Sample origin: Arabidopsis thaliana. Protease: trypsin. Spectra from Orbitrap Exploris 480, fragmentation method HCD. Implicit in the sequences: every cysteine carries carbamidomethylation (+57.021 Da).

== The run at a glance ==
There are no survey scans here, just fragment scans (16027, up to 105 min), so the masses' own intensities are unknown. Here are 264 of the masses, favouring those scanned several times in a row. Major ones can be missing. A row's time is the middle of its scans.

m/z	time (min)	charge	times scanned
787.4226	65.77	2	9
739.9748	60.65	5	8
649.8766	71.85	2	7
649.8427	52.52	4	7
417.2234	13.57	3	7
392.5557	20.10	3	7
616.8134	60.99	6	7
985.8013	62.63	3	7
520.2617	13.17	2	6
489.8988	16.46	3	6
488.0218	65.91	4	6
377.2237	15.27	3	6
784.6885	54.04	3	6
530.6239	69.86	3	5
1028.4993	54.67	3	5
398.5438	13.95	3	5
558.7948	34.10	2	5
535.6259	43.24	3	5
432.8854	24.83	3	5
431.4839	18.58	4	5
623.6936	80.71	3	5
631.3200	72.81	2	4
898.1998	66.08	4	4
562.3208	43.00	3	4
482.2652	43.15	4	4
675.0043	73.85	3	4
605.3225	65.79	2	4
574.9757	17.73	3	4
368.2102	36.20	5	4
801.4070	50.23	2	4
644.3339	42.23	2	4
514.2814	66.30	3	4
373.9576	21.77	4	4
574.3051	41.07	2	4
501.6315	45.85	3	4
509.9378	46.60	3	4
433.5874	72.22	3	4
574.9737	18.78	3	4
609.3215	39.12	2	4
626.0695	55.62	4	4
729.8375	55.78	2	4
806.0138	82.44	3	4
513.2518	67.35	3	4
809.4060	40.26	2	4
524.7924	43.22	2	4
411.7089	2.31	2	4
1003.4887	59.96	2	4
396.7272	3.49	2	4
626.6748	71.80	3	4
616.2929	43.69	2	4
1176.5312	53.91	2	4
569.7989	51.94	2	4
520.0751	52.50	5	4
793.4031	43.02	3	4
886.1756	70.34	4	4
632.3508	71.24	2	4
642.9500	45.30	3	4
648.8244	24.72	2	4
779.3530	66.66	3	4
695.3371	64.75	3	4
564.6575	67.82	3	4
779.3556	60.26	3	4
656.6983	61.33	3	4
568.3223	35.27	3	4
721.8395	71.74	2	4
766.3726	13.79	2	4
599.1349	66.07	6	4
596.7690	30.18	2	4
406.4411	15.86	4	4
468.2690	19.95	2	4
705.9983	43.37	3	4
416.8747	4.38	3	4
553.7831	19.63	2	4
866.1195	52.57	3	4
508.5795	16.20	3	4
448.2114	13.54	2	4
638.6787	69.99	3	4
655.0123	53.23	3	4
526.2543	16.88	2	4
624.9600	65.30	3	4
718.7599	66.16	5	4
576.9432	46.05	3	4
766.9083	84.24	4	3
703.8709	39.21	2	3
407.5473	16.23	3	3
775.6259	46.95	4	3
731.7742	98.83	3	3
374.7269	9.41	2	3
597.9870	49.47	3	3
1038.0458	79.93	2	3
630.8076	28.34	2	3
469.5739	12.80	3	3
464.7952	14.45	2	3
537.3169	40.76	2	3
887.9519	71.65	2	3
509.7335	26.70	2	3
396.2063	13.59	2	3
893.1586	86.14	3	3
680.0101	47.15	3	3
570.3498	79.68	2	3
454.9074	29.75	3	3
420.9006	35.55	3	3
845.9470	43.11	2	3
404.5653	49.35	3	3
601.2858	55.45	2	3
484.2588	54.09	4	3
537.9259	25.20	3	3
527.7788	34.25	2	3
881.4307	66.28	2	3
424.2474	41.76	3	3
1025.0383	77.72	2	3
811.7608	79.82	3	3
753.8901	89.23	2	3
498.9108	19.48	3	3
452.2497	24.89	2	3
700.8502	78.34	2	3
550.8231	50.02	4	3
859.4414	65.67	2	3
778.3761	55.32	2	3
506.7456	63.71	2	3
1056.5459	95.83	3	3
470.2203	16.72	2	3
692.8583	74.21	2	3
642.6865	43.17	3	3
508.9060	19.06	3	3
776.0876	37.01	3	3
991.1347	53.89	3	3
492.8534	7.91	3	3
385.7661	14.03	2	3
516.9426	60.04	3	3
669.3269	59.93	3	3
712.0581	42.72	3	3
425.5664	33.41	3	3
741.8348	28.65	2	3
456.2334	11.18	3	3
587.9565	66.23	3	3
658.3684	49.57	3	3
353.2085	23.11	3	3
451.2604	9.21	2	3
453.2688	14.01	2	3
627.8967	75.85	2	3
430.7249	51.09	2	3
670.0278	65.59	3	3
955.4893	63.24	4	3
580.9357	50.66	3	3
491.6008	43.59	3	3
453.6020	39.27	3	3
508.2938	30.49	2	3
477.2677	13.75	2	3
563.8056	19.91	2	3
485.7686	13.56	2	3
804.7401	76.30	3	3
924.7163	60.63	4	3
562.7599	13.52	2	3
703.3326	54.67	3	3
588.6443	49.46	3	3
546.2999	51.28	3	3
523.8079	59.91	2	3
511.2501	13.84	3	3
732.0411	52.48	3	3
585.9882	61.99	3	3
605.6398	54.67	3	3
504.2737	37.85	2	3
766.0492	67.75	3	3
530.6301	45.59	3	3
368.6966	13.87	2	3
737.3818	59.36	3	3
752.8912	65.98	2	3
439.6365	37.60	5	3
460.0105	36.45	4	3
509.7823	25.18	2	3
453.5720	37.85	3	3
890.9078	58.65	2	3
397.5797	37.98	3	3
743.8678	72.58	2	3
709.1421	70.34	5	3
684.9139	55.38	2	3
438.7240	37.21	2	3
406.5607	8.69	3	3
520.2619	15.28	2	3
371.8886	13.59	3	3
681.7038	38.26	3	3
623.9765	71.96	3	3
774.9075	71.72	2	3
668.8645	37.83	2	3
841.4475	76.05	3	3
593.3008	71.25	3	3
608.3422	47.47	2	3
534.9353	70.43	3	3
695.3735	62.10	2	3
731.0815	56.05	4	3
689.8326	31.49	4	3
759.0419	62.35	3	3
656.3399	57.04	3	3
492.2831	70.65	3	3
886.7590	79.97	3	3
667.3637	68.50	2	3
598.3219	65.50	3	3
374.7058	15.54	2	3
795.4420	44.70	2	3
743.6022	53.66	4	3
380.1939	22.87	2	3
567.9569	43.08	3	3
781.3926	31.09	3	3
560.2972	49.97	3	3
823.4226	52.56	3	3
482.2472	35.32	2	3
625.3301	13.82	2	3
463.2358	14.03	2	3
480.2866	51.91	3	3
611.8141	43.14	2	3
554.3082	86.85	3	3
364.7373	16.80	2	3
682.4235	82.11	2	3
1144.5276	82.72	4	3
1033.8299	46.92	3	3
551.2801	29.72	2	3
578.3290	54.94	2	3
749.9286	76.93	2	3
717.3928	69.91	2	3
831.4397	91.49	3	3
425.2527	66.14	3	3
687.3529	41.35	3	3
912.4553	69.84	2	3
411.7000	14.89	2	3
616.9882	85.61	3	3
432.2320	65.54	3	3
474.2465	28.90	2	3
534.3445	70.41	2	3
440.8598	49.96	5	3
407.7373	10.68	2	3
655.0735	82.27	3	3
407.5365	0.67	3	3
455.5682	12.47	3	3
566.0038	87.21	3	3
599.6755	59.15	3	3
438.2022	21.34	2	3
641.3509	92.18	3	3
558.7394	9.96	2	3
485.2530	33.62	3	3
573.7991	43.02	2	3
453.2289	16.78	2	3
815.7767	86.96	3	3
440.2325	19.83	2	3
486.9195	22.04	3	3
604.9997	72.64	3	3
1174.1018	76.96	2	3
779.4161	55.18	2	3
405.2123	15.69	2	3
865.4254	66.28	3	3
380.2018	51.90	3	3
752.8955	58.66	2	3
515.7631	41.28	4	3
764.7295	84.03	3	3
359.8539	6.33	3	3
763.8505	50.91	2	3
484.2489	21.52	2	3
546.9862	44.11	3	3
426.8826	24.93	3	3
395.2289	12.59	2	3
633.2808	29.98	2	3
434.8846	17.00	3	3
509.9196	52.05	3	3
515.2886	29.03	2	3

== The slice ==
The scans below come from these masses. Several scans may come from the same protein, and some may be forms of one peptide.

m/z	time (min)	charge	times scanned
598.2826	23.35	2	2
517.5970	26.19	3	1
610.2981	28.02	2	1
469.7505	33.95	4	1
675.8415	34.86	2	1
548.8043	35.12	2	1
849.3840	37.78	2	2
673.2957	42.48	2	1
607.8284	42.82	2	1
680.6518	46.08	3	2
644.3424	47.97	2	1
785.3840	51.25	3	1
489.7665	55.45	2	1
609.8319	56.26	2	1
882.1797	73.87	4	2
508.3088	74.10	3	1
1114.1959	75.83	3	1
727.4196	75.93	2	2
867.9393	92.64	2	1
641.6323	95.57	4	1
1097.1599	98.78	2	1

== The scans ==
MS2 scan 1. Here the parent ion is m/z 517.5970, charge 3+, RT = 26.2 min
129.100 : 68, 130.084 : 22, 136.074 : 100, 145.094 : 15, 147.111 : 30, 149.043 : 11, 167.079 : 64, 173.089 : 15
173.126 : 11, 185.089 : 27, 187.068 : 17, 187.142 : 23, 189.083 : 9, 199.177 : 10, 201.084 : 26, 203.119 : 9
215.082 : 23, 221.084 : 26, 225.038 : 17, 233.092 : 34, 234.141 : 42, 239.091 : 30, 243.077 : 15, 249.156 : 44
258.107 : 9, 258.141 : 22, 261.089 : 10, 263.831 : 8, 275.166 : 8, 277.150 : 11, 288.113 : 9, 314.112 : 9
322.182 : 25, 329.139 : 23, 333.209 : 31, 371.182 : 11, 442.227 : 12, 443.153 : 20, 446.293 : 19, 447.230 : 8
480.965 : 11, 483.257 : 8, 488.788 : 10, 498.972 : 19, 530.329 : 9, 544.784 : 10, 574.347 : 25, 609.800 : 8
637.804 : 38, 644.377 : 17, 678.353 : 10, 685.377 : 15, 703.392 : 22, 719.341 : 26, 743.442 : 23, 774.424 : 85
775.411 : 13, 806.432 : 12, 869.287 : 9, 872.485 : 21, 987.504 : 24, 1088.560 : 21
Best match: IYGETDEVNRVQK 0.99
From: Magnesium protoporphyrin IX methyltransferase, chloroplastic (CHLM, Q9SW18)
Fragment matches: 129.100 y1-18 | 130.084 y1-17 | 136.074 immonium Y | 147.111 y1 | 249.156 a2 | 258.141 y2-17 | 275.166 y2 | 277.150 b2 | 288.113 internal GET | 530.329 y4 | 544.784 y9^2 | 637.804 y11^2 | 644.377 y5 | 719.341 y12^2 | 743.442 y6 | 872.485 y7 | 987.504 y8 | 1088.560 y9
Probable second peptide in the scan: EMAEQIVSK (2+, m/z 517.76): 234.141 y2 | 261.089 b2 | 333.209 y3 | 446.293 y4 | 574.347 y5 | 703.392 y6 | 774.424 y7

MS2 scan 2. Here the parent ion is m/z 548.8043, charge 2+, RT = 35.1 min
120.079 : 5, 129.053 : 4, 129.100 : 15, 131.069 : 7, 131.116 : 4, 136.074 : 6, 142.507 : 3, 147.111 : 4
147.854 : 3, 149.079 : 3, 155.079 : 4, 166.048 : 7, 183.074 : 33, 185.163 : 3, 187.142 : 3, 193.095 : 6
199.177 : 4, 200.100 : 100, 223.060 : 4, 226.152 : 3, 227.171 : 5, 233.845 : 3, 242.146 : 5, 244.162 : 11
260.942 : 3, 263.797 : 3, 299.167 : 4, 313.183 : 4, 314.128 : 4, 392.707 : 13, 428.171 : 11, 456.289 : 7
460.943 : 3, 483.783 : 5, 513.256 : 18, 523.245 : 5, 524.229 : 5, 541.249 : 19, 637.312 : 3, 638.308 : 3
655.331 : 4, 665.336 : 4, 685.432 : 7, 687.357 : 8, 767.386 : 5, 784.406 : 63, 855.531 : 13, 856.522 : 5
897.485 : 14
Best match: AQLPSENLPK 0.99
From: Magnesium protoporphyrin IX methyltransferase, chloroplastic (CHLM, Q9SW18)
Fragment matches: 129.100 y1-18 | 147.111 y1 | 183.074 b2-17 | 200.100 b2 | 226.152 y2-18 | 242.146 internal QL | 244.162 y2 | 313.183 b3 | 314.128 internal PSE | 392.707 y7^2 | 428.171 internal PSEN | 638.308 internal PSENLP | 687.357 y6 | 767.386 y7-17 | 784.406 y7 | 897.485 y8

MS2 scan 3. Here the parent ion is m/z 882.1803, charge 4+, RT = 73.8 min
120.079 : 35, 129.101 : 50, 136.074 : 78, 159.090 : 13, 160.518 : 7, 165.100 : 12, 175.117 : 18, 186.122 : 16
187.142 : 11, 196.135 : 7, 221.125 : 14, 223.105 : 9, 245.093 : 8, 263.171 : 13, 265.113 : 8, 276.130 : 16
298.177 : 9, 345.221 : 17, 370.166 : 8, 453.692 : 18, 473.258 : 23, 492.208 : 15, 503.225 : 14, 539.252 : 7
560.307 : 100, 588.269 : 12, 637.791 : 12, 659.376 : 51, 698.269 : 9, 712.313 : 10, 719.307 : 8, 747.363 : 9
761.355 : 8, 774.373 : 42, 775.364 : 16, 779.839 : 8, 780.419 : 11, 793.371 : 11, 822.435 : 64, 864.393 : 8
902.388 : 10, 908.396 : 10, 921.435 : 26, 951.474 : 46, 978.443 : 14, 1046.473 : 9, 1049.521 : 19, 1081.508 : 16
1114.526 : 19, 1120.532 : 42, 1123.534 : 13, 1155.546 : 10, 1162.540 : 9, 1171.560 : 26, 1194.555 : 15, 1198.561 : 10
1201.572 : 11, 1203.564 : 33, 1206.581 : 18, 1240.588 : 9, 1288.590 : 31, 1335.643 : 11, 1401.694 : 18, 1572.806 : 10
Best match: GKGMVDSVFQAPM[Oxidation]GTGTHHAVLSSYEYVSQGLR 0.99
From: Ribulose bisphosphate carboxylase/oxygenase activase, chloroplastic (RCA, P10896)
Fragment matches: 120.079 immonium F | 136.074 immonium Y | 175.117 y1 | 186.122 b2 | 245.093 internal PM[Oxidation] | 276.130 internal FQ | 345.221 y3 | 473.258 b5 | 560.307 y5 | 588.269 b6 | 659.376 y6 | 774.373 b8 | 822.435 y7 | 921.435 b9 | 951.474 y8 | 1049.521 b10 | 1081.508 y20^2 | 1114.526 y9 | 1120.532 b11 | 1171.560 y22-64^2 | 1194.555 y22-18^2 | 1201.572 y10 | 1203.564 y22^2 | 1206.581 b24^2 | 1288.590 y11 | 1401.694 y12

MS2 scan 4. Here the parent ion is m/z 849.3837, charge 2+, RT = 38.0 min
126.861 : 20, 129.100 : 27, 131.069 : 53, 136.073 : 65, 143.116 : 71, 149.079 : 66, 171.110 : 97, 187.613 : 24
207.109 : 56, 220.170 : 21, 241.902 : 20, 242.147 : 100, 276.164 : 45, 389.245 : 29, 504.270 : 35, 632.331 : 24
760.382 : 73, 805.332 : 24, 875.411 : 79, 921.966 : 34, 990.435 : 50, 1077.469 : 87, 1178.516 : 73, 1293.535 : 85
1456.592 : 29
Best match: GLAYDTSDDQQDITR 0.99
From: Ribulose bisphosphate carboxylase/oxygenase activase, chloroplastic (RCA, P10896)
Fragment matches: 136.073 immonium Y | 143.116 a2 | 171.110 b2 | 242.147 b3 | 276.164 y2 | 389.245 y3 | 504.270 y4 | 632.331 y5 | 760.382 y6 | 805.332 b8-18 | 875.411 y7 | 990.435 y8 | 1077.469 y9 | 1178.516 y10 | 1293.535 y11 | 1456.592 y12

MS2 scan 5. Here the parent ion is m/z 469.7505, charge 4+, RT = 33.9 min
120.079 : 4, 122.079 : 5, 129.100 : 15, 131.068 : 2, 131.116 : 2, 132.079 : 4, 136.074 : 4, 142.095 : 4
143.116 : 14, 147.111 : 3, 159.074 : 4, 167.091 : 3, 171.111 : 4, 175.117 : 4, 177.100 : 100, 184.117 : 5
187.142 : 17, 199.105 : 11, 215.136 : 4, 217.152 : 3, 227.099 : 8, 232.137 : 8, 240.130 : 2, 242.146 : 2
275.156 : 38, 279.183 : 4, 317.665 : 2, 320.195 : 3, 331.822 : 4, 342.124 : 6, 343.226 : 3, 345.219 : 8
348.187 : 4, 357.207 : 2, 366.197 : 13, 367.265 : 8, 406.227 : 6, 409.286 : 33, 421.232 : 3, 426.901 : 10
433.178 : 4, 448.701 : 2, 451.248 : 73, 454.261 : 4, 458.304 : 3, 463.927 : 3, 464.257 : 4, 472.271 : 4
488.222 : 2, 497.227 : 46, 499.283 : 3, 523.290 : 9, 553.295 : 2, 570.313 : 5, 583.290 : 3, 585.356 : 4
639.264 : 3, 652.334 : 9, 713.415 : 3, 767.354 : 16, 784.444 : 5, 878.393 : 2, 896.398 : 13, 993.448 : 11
Best match: TLKEIQAVPEDEGYRK 0.99
From: Probable NADH dehydrogenase [ubiquinone] 1 alpha subcomplex subunit 5, mitochondrial (At5g52840, Q9FLX7)
Fragment matches: 129.100 y1-18 | 136.074 immonium Y | 147.111 y1 | 187.142 a2 | 215.136 b2 | 317.665 y5-18^2 | 331.822 y8^3 | 342.124 internal PED | 343.226 b3 | 357.207 b6^2 | 448.701 y7^2 | 454.261 b4-18 | 472.271 b4 | 488.222 y8-18^2 | 497.227 y8^2 | 499.283 internal KEIQ | 523.290 y4 | 585.356 b5 | 652.334 y5 | 713.415 b6 | 767.354 y6 | 784.444 b7 | 878.393 y7-18 | 896.398 y7 | 993.448 y8

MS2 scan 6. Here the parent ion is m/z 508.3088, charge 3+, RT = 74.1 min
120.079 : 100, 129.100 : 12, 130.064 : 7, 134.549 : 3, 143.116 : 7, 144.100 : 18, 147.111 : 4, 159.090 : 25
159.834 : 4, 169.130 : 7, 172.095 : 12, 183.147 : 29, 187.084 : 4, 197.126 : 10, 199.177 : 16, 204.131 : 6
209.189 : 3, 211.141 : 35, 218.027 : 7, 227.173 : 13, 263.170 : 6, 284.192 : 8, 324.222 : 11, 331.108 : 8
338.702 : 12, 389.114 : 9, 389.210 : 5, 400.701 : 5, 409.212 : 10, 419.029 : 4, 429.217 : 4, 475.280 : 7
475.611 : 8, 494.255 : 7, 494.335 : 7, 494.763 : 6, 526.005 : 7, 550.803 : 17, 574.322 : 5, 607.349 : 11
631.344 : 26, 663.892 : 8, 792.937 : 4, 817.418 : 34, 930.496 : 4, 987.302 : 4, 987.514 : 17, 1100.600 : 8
Best match: VPLILGIWGGKGQGK 0.99
From: Ribulose bisphosphate carboxylase/oxygenase activase, chloroplastic (RCA, P10896)
Fragment matches: 129.100 y1-18 | 147.111 y1 | 159.090 immonium W | 169.130 a2 | 197.126 b2 | 204.131 y2 | 284.192 internal ILG | 324.222 internal PLI | 389.210 y4 | 400.701 y8-17^2 | 409.212 y8^2 | 429.217 internal WGGK | 475.280 y14^3 | 475.611 y14^3 isotope | 550.803 y11^2 | 574.322 y6 | 607.349 y12^2 | 631.344 y7 | 663.892 y13^2 | 817.418 y8 | 930.496 y9 | 987.514 y10 | 1100.600 y11

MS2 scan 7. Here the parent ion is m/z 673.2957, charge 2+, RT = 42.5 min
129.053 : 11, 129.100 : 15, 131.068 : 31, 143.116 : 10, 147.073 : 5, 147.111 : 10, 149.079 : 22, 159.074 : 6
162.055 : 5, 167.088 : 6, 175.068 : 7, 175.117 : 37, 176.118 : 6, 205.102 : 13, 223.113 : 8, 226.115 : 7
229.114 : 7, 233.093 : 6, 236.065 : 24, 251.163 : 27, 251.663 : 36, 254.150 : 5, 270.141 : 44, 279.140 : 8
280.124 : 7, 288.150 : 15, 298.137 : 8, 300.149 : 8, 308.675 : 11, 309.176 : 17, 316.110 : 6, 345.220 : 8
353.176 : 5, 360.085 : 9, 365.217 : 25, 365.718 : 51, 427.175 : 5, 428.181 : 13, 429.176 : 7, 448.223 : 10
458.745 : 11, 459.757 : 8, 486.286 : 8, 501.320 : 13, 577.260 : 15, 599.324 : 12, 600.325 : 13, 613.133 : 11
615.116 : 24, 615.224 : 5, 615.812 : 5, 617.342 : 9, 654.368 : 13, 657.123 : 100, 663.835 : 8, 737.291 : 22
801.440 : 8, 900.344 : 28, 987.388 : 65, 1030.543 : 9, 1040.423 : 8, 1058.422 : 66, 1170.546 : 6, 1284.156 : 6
Best match: SSIASYCESWR 0.99
From: hypothetical protein (AT9943_LOCUS17021, A0A7G2F1H0)
Fragment matches: 147.073 a2 | 175.068 b2 | 175.117 y1 | 176.118 y1 isotope | 270.141 b3-18 | 288.150 b3 | 448.223 y3 | 577.260 y4 | 737.291 y5 | 900.344 y6 | 987.388 y7 | 1058.422 y8

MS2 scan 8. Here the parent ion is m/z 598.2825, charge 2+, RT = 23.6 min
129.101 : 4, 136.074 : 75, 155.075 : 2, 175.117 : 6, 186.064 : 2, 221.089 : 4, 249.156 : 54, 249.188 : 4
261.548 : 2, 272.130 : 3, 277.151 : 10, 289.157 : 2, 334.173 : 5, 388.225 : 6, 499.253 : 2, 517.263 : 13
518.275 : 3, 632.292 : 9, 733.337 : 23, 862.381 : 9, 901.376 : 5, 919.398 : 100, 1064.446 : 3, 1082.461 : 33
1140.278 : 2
Relative to scan 1, this peptide measures about 355.22 Da lighter. The peaks in common include that scan's b2. Moved by the same mass: that scan's y4 to 175.117 (y1 here), y5 to 289.157 (y2 here), y6 to 388.225 (y3 here), y7 to 517.263 (y4 here), y8 to 632.292 (y5 here).
Best match: IYGETDEVNR 0.99
From: Magnesium protoporphyrin IX methyltransferase, chloroplastic (CHLM, Q9SW18)
Fragment matches: 136.074 immonium Y | 175.117 y1 | 221.089 internal YG | 249.156 a2 | 272.130 y2-17 | 277.151 b2 | 289.157 y2 | 334.173 b3 | 388.225 y3 | 499.253 y4-18 | 517.263 y4 | 632.292 y5 | 733.337 y6 | 862.381 y7 | 919.398 y8 | 1064.446 y9-18 | 1082.461 y9

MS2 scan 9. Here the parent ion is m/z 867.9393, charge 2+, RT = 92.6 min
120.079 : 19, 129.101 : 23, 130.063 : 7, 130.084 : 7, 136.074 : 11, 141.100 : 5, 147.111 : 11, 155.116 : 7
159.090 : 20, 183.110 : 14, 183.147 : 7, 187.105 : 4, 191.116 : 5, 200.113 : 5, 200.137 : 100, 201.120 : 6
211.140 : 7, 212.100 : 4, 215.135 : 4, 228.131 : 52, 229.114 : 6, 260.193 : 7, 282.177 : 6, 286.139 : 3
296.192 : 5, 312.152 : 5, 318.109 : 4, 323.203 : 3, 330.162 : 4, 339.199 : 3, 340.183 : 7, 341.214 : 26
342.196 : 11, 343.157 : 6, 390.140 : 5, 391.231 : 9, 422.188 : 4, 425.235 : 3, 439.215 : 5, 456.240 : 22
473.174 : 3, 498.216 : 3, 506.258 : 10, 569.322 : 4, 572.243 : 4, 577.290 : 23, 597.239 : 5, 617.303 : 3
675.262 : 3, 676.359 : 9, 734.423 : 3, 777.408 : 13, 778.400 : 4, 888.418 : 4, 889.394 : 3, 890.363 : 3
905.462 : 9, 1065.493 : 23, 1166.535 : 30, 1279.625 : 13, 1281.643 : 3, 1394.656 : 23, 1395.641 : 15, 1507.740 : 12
Best match: NLLDLTCQTVADMIK 0.99
From: SKP1-like protein 1A (SKP1A, Q39255)
Fragment matches: 129.101 y1-18 | 130.084 y1-17 | 147.111 y1 | 183.110 internal TV-18 | 200.137 a2 | 201.120 internal TV | 215.135 internal LT | 228.131 b2 | 229.114 internal LD | 260.193 y2 | 286.139 internal VAD | 312.152 internal DLT-18 | 318.109 internal ADM | 323.203 b3-18 | 330.162 internal DLT | 341.214 b3 | 342.196 internal LLD | 390.140 internal TCQ | 391.231 y3 | 439.215 b4-17 | 456.240 b4 | 506.258 y4 | 569.322 b5 | 577.290 y5 | 676.359 y6 | 777.408 y7 | 905.462 y8 | 1065.493 y9 | 1166.535 y10 | 1279.625 y11 | 1394.656 y12 | 1507.740 y13

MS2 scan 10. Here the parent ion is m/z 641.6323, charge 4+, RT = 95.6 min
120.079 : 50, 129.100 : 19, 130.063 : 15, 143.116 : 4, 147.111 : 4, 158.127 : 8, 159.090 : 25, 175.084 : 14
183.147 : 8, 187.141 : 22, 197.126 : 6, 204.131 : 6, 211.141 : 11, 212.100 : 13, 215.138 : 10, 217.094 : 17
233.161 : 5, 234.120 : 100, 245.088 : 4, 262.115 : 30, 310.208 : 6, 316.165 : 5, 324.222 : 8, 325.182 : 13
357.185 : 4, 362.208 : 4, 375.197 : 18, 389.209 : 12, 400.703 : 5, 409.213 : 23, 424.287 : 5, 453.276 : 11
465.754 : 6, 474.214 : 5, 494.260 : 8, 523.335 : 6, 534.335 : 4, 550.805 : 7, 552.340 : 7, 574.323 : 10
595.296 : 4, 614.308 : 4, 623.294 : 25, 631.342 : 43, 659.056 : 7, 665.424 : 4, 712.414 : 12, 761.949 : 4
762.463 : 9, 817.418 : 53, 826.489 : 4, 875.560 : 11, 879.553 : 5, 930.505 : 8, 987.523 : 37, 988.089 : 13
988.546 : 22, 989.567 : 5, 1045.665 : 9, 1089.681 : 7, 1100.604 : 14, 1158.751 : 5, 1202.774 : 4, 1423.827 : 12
Relative to scan 6, the neutral mass is about 1040.60 Da heavier. The peaks in common include scan 6's y6, y7, y8, y8^2, y9, y10, y11 and y11^2.
Best match: NFLTLPNIKVPLILGIWGGKGQGK 0.99
From: Ribulose bisphosphate carboxylase/oxygenase activase, chloroplastic (RCA, P10896)
Fragment matches: 120.079 immonium F | 129.100 y1-18 | 147.111 y1 | 159.090 immonium W | 183.147 internal LP-28 | 187.141 internal LT-28 | 197.126 internal VP | 204.131 y2 | 211.141 internal LP | 212.100 internal PN | 215.138 internal LT | 234.120 a2 | 245.088 b2-17 | 262.115 b2 | 310.208 internal VPL | 324.222 internal PLI | 325.182 internal LPN | 357.185 b3-18 | 375.197 b3 | 389.209 y4 | 400.703 y8-17^2 | 409.213 y8^2 | 453.276 internal PNIK | 465.754 y9^2 | 494.260 y10^2 | 550.805 y11^2 | 552.340 internal PNIKV | 574.323 y6 | 631.342 y7 | 659.056 y19^3 | 712.414 y14^2 | 761.949 y15^2 | 817.418 y8 | 930.505 y9 | 987.523 y10 | 988.089 y19^2 | 1100.604 y11 | 1423.827 y14

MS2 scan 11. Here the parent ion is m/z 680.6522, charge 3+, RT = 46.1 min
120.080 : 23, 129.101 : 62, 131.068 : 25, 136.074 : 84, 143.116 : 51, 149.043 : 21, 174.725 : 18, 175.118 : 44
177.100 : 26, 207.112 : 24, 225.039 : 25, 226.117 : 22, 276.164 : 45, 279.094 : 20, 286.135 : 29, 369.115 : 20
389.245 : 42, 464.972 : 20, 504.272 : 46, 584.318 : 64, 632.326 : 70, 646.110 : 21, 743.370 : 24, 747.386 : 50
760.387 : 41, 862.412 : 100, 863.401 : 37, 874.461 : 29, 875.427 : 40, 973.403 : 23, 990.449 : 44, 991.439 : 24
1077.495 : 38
Against scan 4, this peptide measures about 342.18 Da heavier. Shared peaks include scan 4's y2, y3, y4, y5, y6, y7 and y8. Moved by the same mass: that scan's b3 to 584.318 (b5 here).
Best match: WRGLAYDTSDDQQDITR 0.99
From: Ribulose bisphosphate carboxylase/oxygenase activase, chloroplastic (RCA, P10896)
Fragment matches: 136.074 immonium Y | 175.118 y1 | 276.164 y2 | 279.094 internal YD | 389.245 y3 | 504.272 y4 | 584.318 b5 | 632.326 y5 | 743.370 y6-17 | 747.386 b6 | 760.387 y6 | 862.412 b7 | 875.427 y7 | 973.403 y8-17 | 990.449 y8

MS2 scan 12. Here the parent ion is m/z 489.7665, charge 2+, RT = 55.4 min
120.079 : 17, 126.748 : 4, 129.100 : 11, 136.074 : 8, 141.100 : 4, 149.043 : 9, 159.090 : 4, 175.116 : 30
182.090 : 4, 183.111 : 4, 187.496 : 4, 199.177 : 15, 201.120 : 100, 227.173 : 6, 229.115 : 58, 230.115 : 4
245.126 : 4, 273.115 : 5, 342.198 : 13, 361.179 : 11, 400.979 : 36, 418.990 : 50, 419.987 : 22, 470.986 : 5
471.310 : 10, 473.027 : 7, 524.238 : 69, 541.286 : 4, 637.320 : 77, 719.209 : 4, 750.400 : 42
Best match: DLLLYADR 0.95
From: Putative MO25-like protein At4g17270 (At4g17270, Q9M0M4)
Fragment matches: 136.074 immonium Y | 175.116 y1 | 199.177 internal LL-28 | 201.120 a2 | 227.173 internal LL | 229.115 b2 | 273.115 y2-17 | 342.198 b3 | 361.179 y3 | 524.238 y4 | 637.320 y5 | 750.400 y6

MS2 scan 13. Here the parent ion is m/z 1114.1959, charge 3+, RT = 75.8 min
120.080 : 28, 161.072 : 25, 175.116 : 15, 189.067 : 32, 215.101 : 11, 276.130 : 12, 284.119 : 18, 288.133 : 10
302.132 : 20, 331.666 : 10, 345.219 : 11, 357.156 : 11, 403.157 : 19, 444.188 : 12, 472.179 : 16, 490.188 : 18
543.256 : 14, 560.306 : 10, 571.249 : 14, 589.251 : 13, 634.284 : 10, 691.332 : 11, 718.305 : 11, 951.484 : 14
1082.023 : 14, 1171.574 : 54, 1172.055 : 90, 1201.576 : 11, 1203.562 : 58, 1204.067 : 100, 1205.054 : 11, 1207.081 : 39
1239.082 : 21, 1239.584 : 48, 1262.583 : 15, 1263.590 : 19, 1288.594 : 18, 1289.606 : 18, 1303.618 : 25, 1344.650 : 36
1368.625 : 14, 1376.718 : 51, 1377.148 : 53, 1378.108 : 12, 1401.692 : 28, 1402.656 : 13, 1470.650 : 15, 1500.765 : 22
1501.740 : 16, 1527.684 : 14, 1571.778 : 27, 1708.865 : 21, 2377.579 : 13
Compared with scan 3, the neutral mass is about 185.13 Da lighter. Shared peaks include scan 3's y1, y3, y5, y8, y10, y11, y12 and y22^2. Shifted by that mass: scan 3's b5 to 288.133 (b3 here), b8 to 589.251 (b6 here).
Best match: GMVDSVFQAPM[Oxidation]GTGTHHAVLSSYEYVSQGLR 0.99
From: Ribulose bisphosphate carboxylase/oxygenase activase, chloroplastic (RCA, P10896)
Fragment matches: 120.080 immonium F | 161.072 a2 | 175.116 y1 | 189.067 b2 | 284.119 internal VDS-18 | 288.133 b3 | 302.132 internal VDS | 345.219 y3 | 403.157 b4 | 444.188 internal QAPM[Oxidation] | 472.179 b5-18 | 490.188 b5 | 560.306 y5 | 571.249 b6-18 | 589.251 b6 | 718.305 b7-18 | 951.484 y8 | 1201.576 y10 | 1203.562 y22^2 | 1204.067 y22^2 isotope | 1207.081 y23-64^2 | 1239.082 y23^2 | 1239.584 y23^2 isotope | 1288.594 y11 | 1289.606 y11 isotope | 1401.692 y12 | 1500.765 y13 | 1571.778 y14 | 1708.865 y15

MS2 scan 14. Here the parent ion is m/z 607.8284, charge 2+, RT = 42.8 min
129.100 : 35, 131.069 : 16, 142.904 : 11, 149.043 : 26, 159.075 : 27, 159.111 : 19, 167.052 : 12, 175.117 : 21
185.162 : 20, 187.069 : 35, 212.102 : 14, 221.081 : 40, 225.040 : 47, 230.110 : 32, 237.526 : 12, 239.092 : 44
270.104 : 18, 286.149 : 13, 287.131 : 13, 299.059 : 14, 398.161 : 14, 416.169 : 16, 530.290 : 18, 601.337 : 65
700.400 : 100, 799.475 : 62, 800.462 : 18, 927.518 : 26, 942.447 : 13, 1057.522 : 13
Best match: DATQVVANLQR 0.99
From: Putative MO25-like protein At4g17270 (At4g17270, Q9M0M4) (or a close relative)
Fragment matches: 159.075 a2 | 175.117 y1 | 187.069 b2 | 212.102 internal TQ-18 | 230.110 internal TQ | 270.104 b3-18 | 286.149 y2-17 | 398.161 b4-18 | 416.169 b4 | 601.337 y5 | 700.400 y6 | 799.475 y7 | 927.518 y8

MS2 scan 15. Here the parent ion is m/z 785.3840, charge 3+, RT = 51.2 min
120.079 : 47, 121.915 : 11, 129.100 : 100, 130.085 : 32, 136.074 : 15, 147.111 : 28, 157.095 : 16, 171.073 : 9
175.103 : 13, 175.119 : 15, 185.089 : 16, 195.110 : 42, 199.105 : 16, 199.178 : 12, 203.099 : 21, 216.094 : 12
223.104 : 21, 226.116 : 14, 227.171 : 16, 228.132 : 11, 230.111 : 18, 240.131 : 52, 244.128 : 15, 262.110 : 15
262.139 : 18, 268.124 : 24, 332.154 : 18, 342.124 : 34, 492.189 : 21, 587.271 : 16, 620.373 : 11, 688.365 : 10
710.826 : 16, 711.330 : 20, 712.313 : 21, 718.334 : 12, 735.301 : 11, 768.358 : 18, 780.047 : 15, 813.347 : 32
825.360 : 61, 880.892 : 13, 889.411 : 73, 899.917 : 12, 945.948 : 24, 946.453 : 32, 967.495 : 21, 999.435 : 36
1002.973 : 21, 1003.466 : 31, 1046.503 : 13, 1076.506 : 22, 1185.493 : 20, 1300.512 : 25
Best match: TTFNIKNDFTPEEEEEVRR 0.99
From: SKP1-like protein 1A (SKP1A, Q39255)
Fragment matches: 120.079 immonium F | 175.103 a2 | 175.119 y1 | 185.089 b2-18 | 203.099 b2 | 332.154 b3-18 | 688.365 y5 | 710.826 y11^2 | 711.330 y11^2 isotope | 768.358 y12^2 | 825.360 y13^2 | 880.892 y14-17^2 | 889.411 y14^2 | 945.948 y15^2 | 946.453 y7 | 1002.973 y16^2 | 1003.466 b17-18^2 | 1076.506 y17^2

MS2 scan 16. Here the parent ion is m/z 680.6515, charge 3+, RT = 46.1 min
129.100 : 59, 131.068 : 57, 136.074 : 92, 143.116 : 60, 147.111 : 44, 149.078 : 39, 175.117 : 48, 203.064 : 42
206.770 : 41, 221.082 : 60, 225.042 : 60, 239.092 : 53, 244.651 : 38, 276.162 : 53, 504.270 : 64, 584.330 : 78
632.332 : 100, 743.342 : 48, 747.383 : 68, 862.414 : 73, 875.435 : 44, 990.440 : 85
Same precursor as scan 11 and at about the same time. The peaks in common include scan 11's b6, b7, y1, y2, y4, y5, y7 and y8.
Best match: WRGLAYDTSDDQQDITR 0.99
From: Ribulose bisphosphate carboxylase/oxygenase activase, chloroplastic (RCA, P10896)
Fragment matches: 136.074 immonium Y | 175.117 y1 | 203.064 internal SD | 276.162 y2 | 504.270 y4 | 584.330 b5 | 632.332 y5 | 747.383 b6 | 862.414 b7 | 875.435 y7 | 990.440 y8

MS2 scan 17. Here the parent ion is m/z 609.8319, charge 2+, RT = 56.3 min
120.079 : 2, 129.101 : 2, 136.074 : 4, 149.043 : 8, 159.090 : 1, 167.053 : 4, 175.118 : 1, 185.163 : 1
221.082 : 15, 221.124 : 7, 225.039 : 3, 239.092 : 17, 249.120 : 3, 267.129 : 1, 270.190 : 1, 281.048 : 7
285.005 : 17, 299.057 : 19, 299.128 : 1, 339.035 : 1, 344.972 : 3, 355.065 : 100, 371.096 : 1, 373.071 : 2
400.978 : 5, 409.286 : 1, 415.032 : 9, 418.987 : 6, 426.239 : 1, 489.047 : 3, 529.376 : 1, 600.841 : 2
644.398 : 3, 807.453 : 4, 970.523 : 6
Best match: TFYYDILKR 0.90
From: Magnesium protoporphyrin IX methyltransferase, chloroplastic (CHLM, Q9SW18)
Fragment matches: 120.079 immonium F | 136.074 immonium Y | 175.118 y1 | 221.124 a2 | 249.120 b2 | 529.376 y4 | 644.398 y5 | 807.453 y6 | 970.523 y7

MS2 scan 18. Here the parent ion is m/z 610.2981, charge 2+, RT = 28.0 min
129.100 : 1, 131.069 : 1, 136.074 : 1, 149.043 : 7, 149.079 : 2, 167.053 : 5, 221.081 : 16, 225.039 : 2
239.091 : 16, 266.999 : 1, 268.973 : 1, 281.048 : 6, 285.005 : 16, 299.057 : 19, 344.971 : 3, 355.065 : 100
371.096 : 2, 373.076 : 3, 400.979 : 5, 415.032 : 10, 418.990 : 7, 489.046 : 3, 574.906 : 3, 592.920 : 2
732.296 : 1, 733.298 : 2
Best match: KM[Oxidation]DDEPLVEK 0.60; alternatively other 0.40
From: Retroelement pol polyprotein-like (Q9LJS9), if the peptide is right
Fragment matches: 732.296 b6

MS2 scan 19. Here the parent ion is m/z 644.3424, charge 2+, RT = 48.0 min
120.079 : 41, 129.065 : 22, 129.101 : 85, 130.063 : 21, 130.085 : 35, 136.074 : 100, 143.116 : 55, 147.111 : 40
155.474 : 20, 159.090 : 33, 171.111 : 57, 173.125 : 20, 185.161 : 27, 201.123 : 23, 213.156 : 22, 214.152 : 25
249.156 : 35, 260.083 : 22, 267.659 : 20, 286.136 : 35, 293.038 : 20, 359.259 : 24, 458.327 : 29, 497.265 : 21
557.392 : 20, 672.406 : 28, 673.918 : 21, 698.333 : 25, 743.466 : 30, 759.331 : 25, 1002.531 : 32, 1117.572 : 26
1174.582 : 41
Best match: LGDSGDADVVVLK 0.99
From: Aspartic proteinase A1 (APA1, O65390)
Fragment matches: 129.101 y1-18 | 130.085 y1-17 | 143.116 a2 | 147.111 y1 | 171.111 b2 | 260.083 internal GDS | 286.136 b3 | 359.259 y3 | 458.327 y4 | 557.392 y5 | 743.466 y7 | 1002.531 y10 | 1117.572 y11 | 1174.582 y12

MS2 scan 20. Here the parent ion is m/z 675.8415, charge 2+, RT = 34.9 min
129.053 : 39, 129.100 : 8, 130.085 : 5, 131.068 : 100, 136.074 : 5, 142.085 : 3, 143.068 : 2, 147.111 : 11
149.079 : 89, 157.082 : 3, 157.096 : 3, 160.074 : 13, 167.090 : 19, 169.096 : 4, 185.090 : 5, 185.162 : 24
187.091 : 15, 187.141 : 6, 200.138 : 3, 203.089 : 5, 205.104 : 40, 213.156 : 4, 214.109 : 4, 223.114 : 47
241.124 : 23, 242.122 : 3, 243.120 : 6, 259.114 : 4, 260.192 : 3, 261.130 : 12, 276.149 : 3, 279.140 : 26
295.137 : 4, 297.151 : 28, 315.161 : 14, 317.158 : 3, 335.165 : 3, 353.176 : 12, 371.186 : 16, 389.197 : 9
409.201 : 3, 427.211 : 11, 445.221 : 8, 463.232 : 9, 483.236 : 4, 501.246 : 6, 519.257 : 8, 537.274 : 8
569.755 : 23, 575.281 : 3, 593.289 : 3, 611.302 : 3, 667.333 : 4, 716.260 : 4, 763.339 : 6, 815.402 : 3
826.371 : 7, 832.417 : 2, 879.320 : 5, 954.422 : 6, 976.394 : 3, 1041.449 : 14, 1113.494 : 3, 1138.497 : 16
Best match: VIPSQCENYIK 0.99
From: hypothetical protein (AT9943_LOCUS17021, A0A7G2F1H0)
Fragment matches: 129.100 y1-18 | 130.085 y1-17 | 136.074 immonium Y | 147.111 y1 | 185.162 a2 | 213.156 b2 | 260.192 y2 | 569.755 y9^2 | 826.371 y6 | 954.422 y7 | 1041.449 y8 | 1138.497 y9

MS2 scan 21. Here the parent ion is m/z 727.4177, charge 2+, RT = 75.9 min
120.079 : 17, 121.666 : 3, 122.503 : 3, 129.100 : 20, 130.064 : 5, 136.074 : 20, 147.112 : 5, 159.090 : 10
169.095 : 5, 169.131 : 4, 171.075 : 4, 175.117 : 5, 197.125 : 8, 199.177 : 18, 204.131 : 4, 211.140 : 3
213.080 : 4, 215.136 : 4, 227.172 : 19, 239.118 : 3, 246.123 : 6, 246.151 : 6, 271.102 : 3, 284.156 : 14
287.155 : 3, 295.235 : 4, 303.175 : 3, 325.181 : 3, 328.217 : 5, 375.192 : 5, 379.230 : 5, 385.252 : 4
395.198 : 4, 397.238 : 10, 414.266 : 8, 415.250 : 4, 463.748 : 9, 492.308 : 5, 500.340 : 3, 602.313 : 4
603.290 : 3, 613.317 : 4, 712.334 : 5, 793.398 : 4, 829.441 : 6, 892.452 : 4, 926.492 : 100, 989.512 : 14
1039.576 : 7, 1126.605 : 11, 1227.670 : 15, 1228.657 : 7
Best match: LLTSLPNLNLEAR 0.90
From: Putative MO25-like protein At4g17270 (At4g17270, Q9M0M4)
Fragment matches: 175.117 y1 | 197.125 internal LT-18 | 199.177 a2 | 211.140 internal LP | 215.136 internal LT | 227.172 b2 | 246.151 y2 | 325.181 internal LPN | 328.217 b3 | 375.192 y3 | 397.238 b4-18 | 415.250 b4 | 463.748 y8^2 | 602.313 y5 | 829.441 y7 | 926.492 y8 | 1039.576 y9 | 1126.605 y10

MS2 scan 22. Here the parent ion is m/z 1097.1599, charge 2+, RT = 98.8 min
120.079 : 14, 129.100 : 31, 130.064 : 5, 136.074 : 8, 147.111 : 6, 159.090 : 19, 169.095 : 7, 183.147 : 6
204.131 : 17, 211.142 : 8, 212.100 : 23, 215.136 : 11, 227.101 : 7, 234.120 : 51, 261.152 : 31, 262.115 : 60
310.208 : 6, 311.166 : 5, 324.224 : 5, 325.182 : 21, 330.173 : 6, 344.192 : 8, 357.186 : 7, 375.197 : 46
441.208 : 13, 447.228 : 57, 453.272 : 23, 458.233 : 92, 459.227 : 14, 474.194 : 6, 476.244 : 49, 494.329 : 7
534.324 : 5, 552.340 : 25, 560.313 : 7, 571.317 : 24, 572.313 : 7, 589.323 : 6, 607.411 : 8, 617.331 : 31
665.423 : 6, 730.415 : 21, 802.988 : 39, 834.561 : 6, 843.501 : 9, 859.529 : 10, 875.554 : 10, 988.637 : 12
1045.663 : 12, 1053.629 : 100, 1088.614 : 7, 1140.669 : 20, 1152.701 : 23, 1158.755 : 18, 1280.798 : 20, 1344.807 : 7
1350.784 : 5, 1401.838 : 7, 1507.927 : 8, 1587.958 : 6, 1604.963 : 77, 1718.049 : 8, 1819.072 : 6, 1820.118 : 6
Against scan 10, the neutral mass is about 370.19 Da lighter. The peaks in common include that scan's b2, b3, y1 and y2. Shifted by that mass: that scan's y7 to 261.152 (y3 here), y8 to 447.228 (y4 here), y9 to 560.313 (y5 here), y10 to 617.331 (y6 here), y11 to 730.415 (y7 here).
Best match: NFLTLPNIKVPLILGIWGGK 0.99
From: Ribulose bisphosphate carboxylase/oxygenase activase, chloroplastic (RCA, P10896)
Fragment matches: 120.079 immonium F | 129.100 y1-18 | 147.111 y1 | 159.090 immonium W | 183.147 internal LP-28 | 204.131 y2 | 211.142 internal LP | 212.100 internal PN | 215.136 internal LT | 234.120 a2 | 261.152 y3 | 262.115 b2 | 310.208 internal VPL | 324.224 internal PLI | 325.182 internal LPN | 357.186 b3-18 | 375.197 b3 | 447.228 y4 | 453.272 internal PNIK | 458.233 b4-18 | 476.244 b4 | 494.329 internal PLILG | 552.340 internal PNIKV | 560.313 y5 | 571.317 b5-18 | 589.323 b5 | 607.411 internal PLILGI | 617.331 y6 | 730.415 y7 | 802.988 y15^2 | 843.501 y8 | 859.529 y16^2 | 1053.629 y10 | 1140.669 b10 | 1152.701 y11 | 1280.798 y12 | 1350.784 b12 | 1507.927 y14 | 1587.958 y15-17 | 1604.963 y15 | 1718.049 y16

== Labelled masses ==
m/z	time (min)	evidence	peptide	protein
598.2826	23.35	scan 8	IYGETDEVNR	CHLM
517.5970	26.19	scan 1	IYGETDEVNRVQK	CHLM
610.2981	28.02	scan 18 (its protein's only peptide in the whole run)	KM[Oxidation]DDEPLVEK (uncertain)	Retroelement pol polyprotein-like (Q9LJS9), if the peptide is right (rests on one peptide)
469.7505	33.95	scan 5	TLKEIQAVPEDEGYRK	At5g52840
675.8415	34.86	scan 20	VIPSQCENYIK	hypothetical protein (A0A7G2F1H0)
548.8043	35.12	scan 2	AQLPSENLPK	CHLM
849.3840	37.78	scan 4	GLAYDTSDDQQDITR	RCA
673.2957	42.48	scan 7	SSIASYCESWR	hypothetical protein (A0A7G2F1H0)
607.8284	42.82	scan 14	DATQVVANLQR	At4g17270 (or a close relative)
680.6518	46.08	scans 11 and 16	WRGLAYDTSDDQQDITR	RCA
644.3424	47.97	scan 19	LGDSGDADVVVLK	APA1
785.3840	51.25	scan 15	TTFNIKNDFTPEEEEEVRR	SKP1A
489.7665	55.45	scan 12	DLLLYADR	At4g17270
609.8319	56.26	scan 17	TFYYDILKR	CHLM
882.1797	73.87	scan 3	GKGMVDSVFQAPM[Oxidation]GTGTHHAVLSSYEYVSQGLR	RCA
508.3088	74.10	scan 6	VPLILGIWGGKGQGK	RCA
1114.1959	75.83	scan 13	GMVDSVFQAPM[Oxidation]GTGTHHAVLSSYEYVSQGLR	RCA
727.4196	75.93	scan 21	LLTSLPNLNLEAR	At4g17270
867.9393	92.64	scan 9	NLLDLTCQTVADMIK	SKP1A
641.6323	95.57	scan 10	NFLTLPNIKVPLILGIWGGKGQGK	RCA
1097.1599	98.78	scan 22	NFLTLPNIKVPLILGIWGGK	RCA

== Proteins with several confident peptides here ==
- Scans 1, 2, 8 and 17: 4 peptides of Magnesium protoporphyrin IX methyltransferase, chloroplastic (CHLM, Q9SW18). These scans cover residues 108-120, 188-197 and 250-258 of its 312 residues.
- Scans 3, 4, 6, 10, 11, 13, 16 and 22: 7 peptides of Ribulose bisphosphate carboxylase/oxygenase activase, chloroplastic (RCA, P10896). These scans cover residues 71-120 and 148-171 of its 474 residues.
- Scans 7 and 20: 2 peptides of hypothetical protein (AT9943_LOCUS17021, A0A7G2F1H0). These scans cover residues 38-48 and 61-71 of its 501 residues.
- Scans 9 and 15: 2 peptides of SKP1-like protein 1A (SKP1A, Q39255). These scans cover residues 112-126 and 135-153 of its 160 residues.
- Scans 12, 14 and 21: 3 peptides of Putative MO25-like protein At4g17270 (At4g17270, Q9M0M4). These scans cover residues 21-28, 87-99 and 101-111 of its 343 residues. 1 of the peptides could also come from a close relative.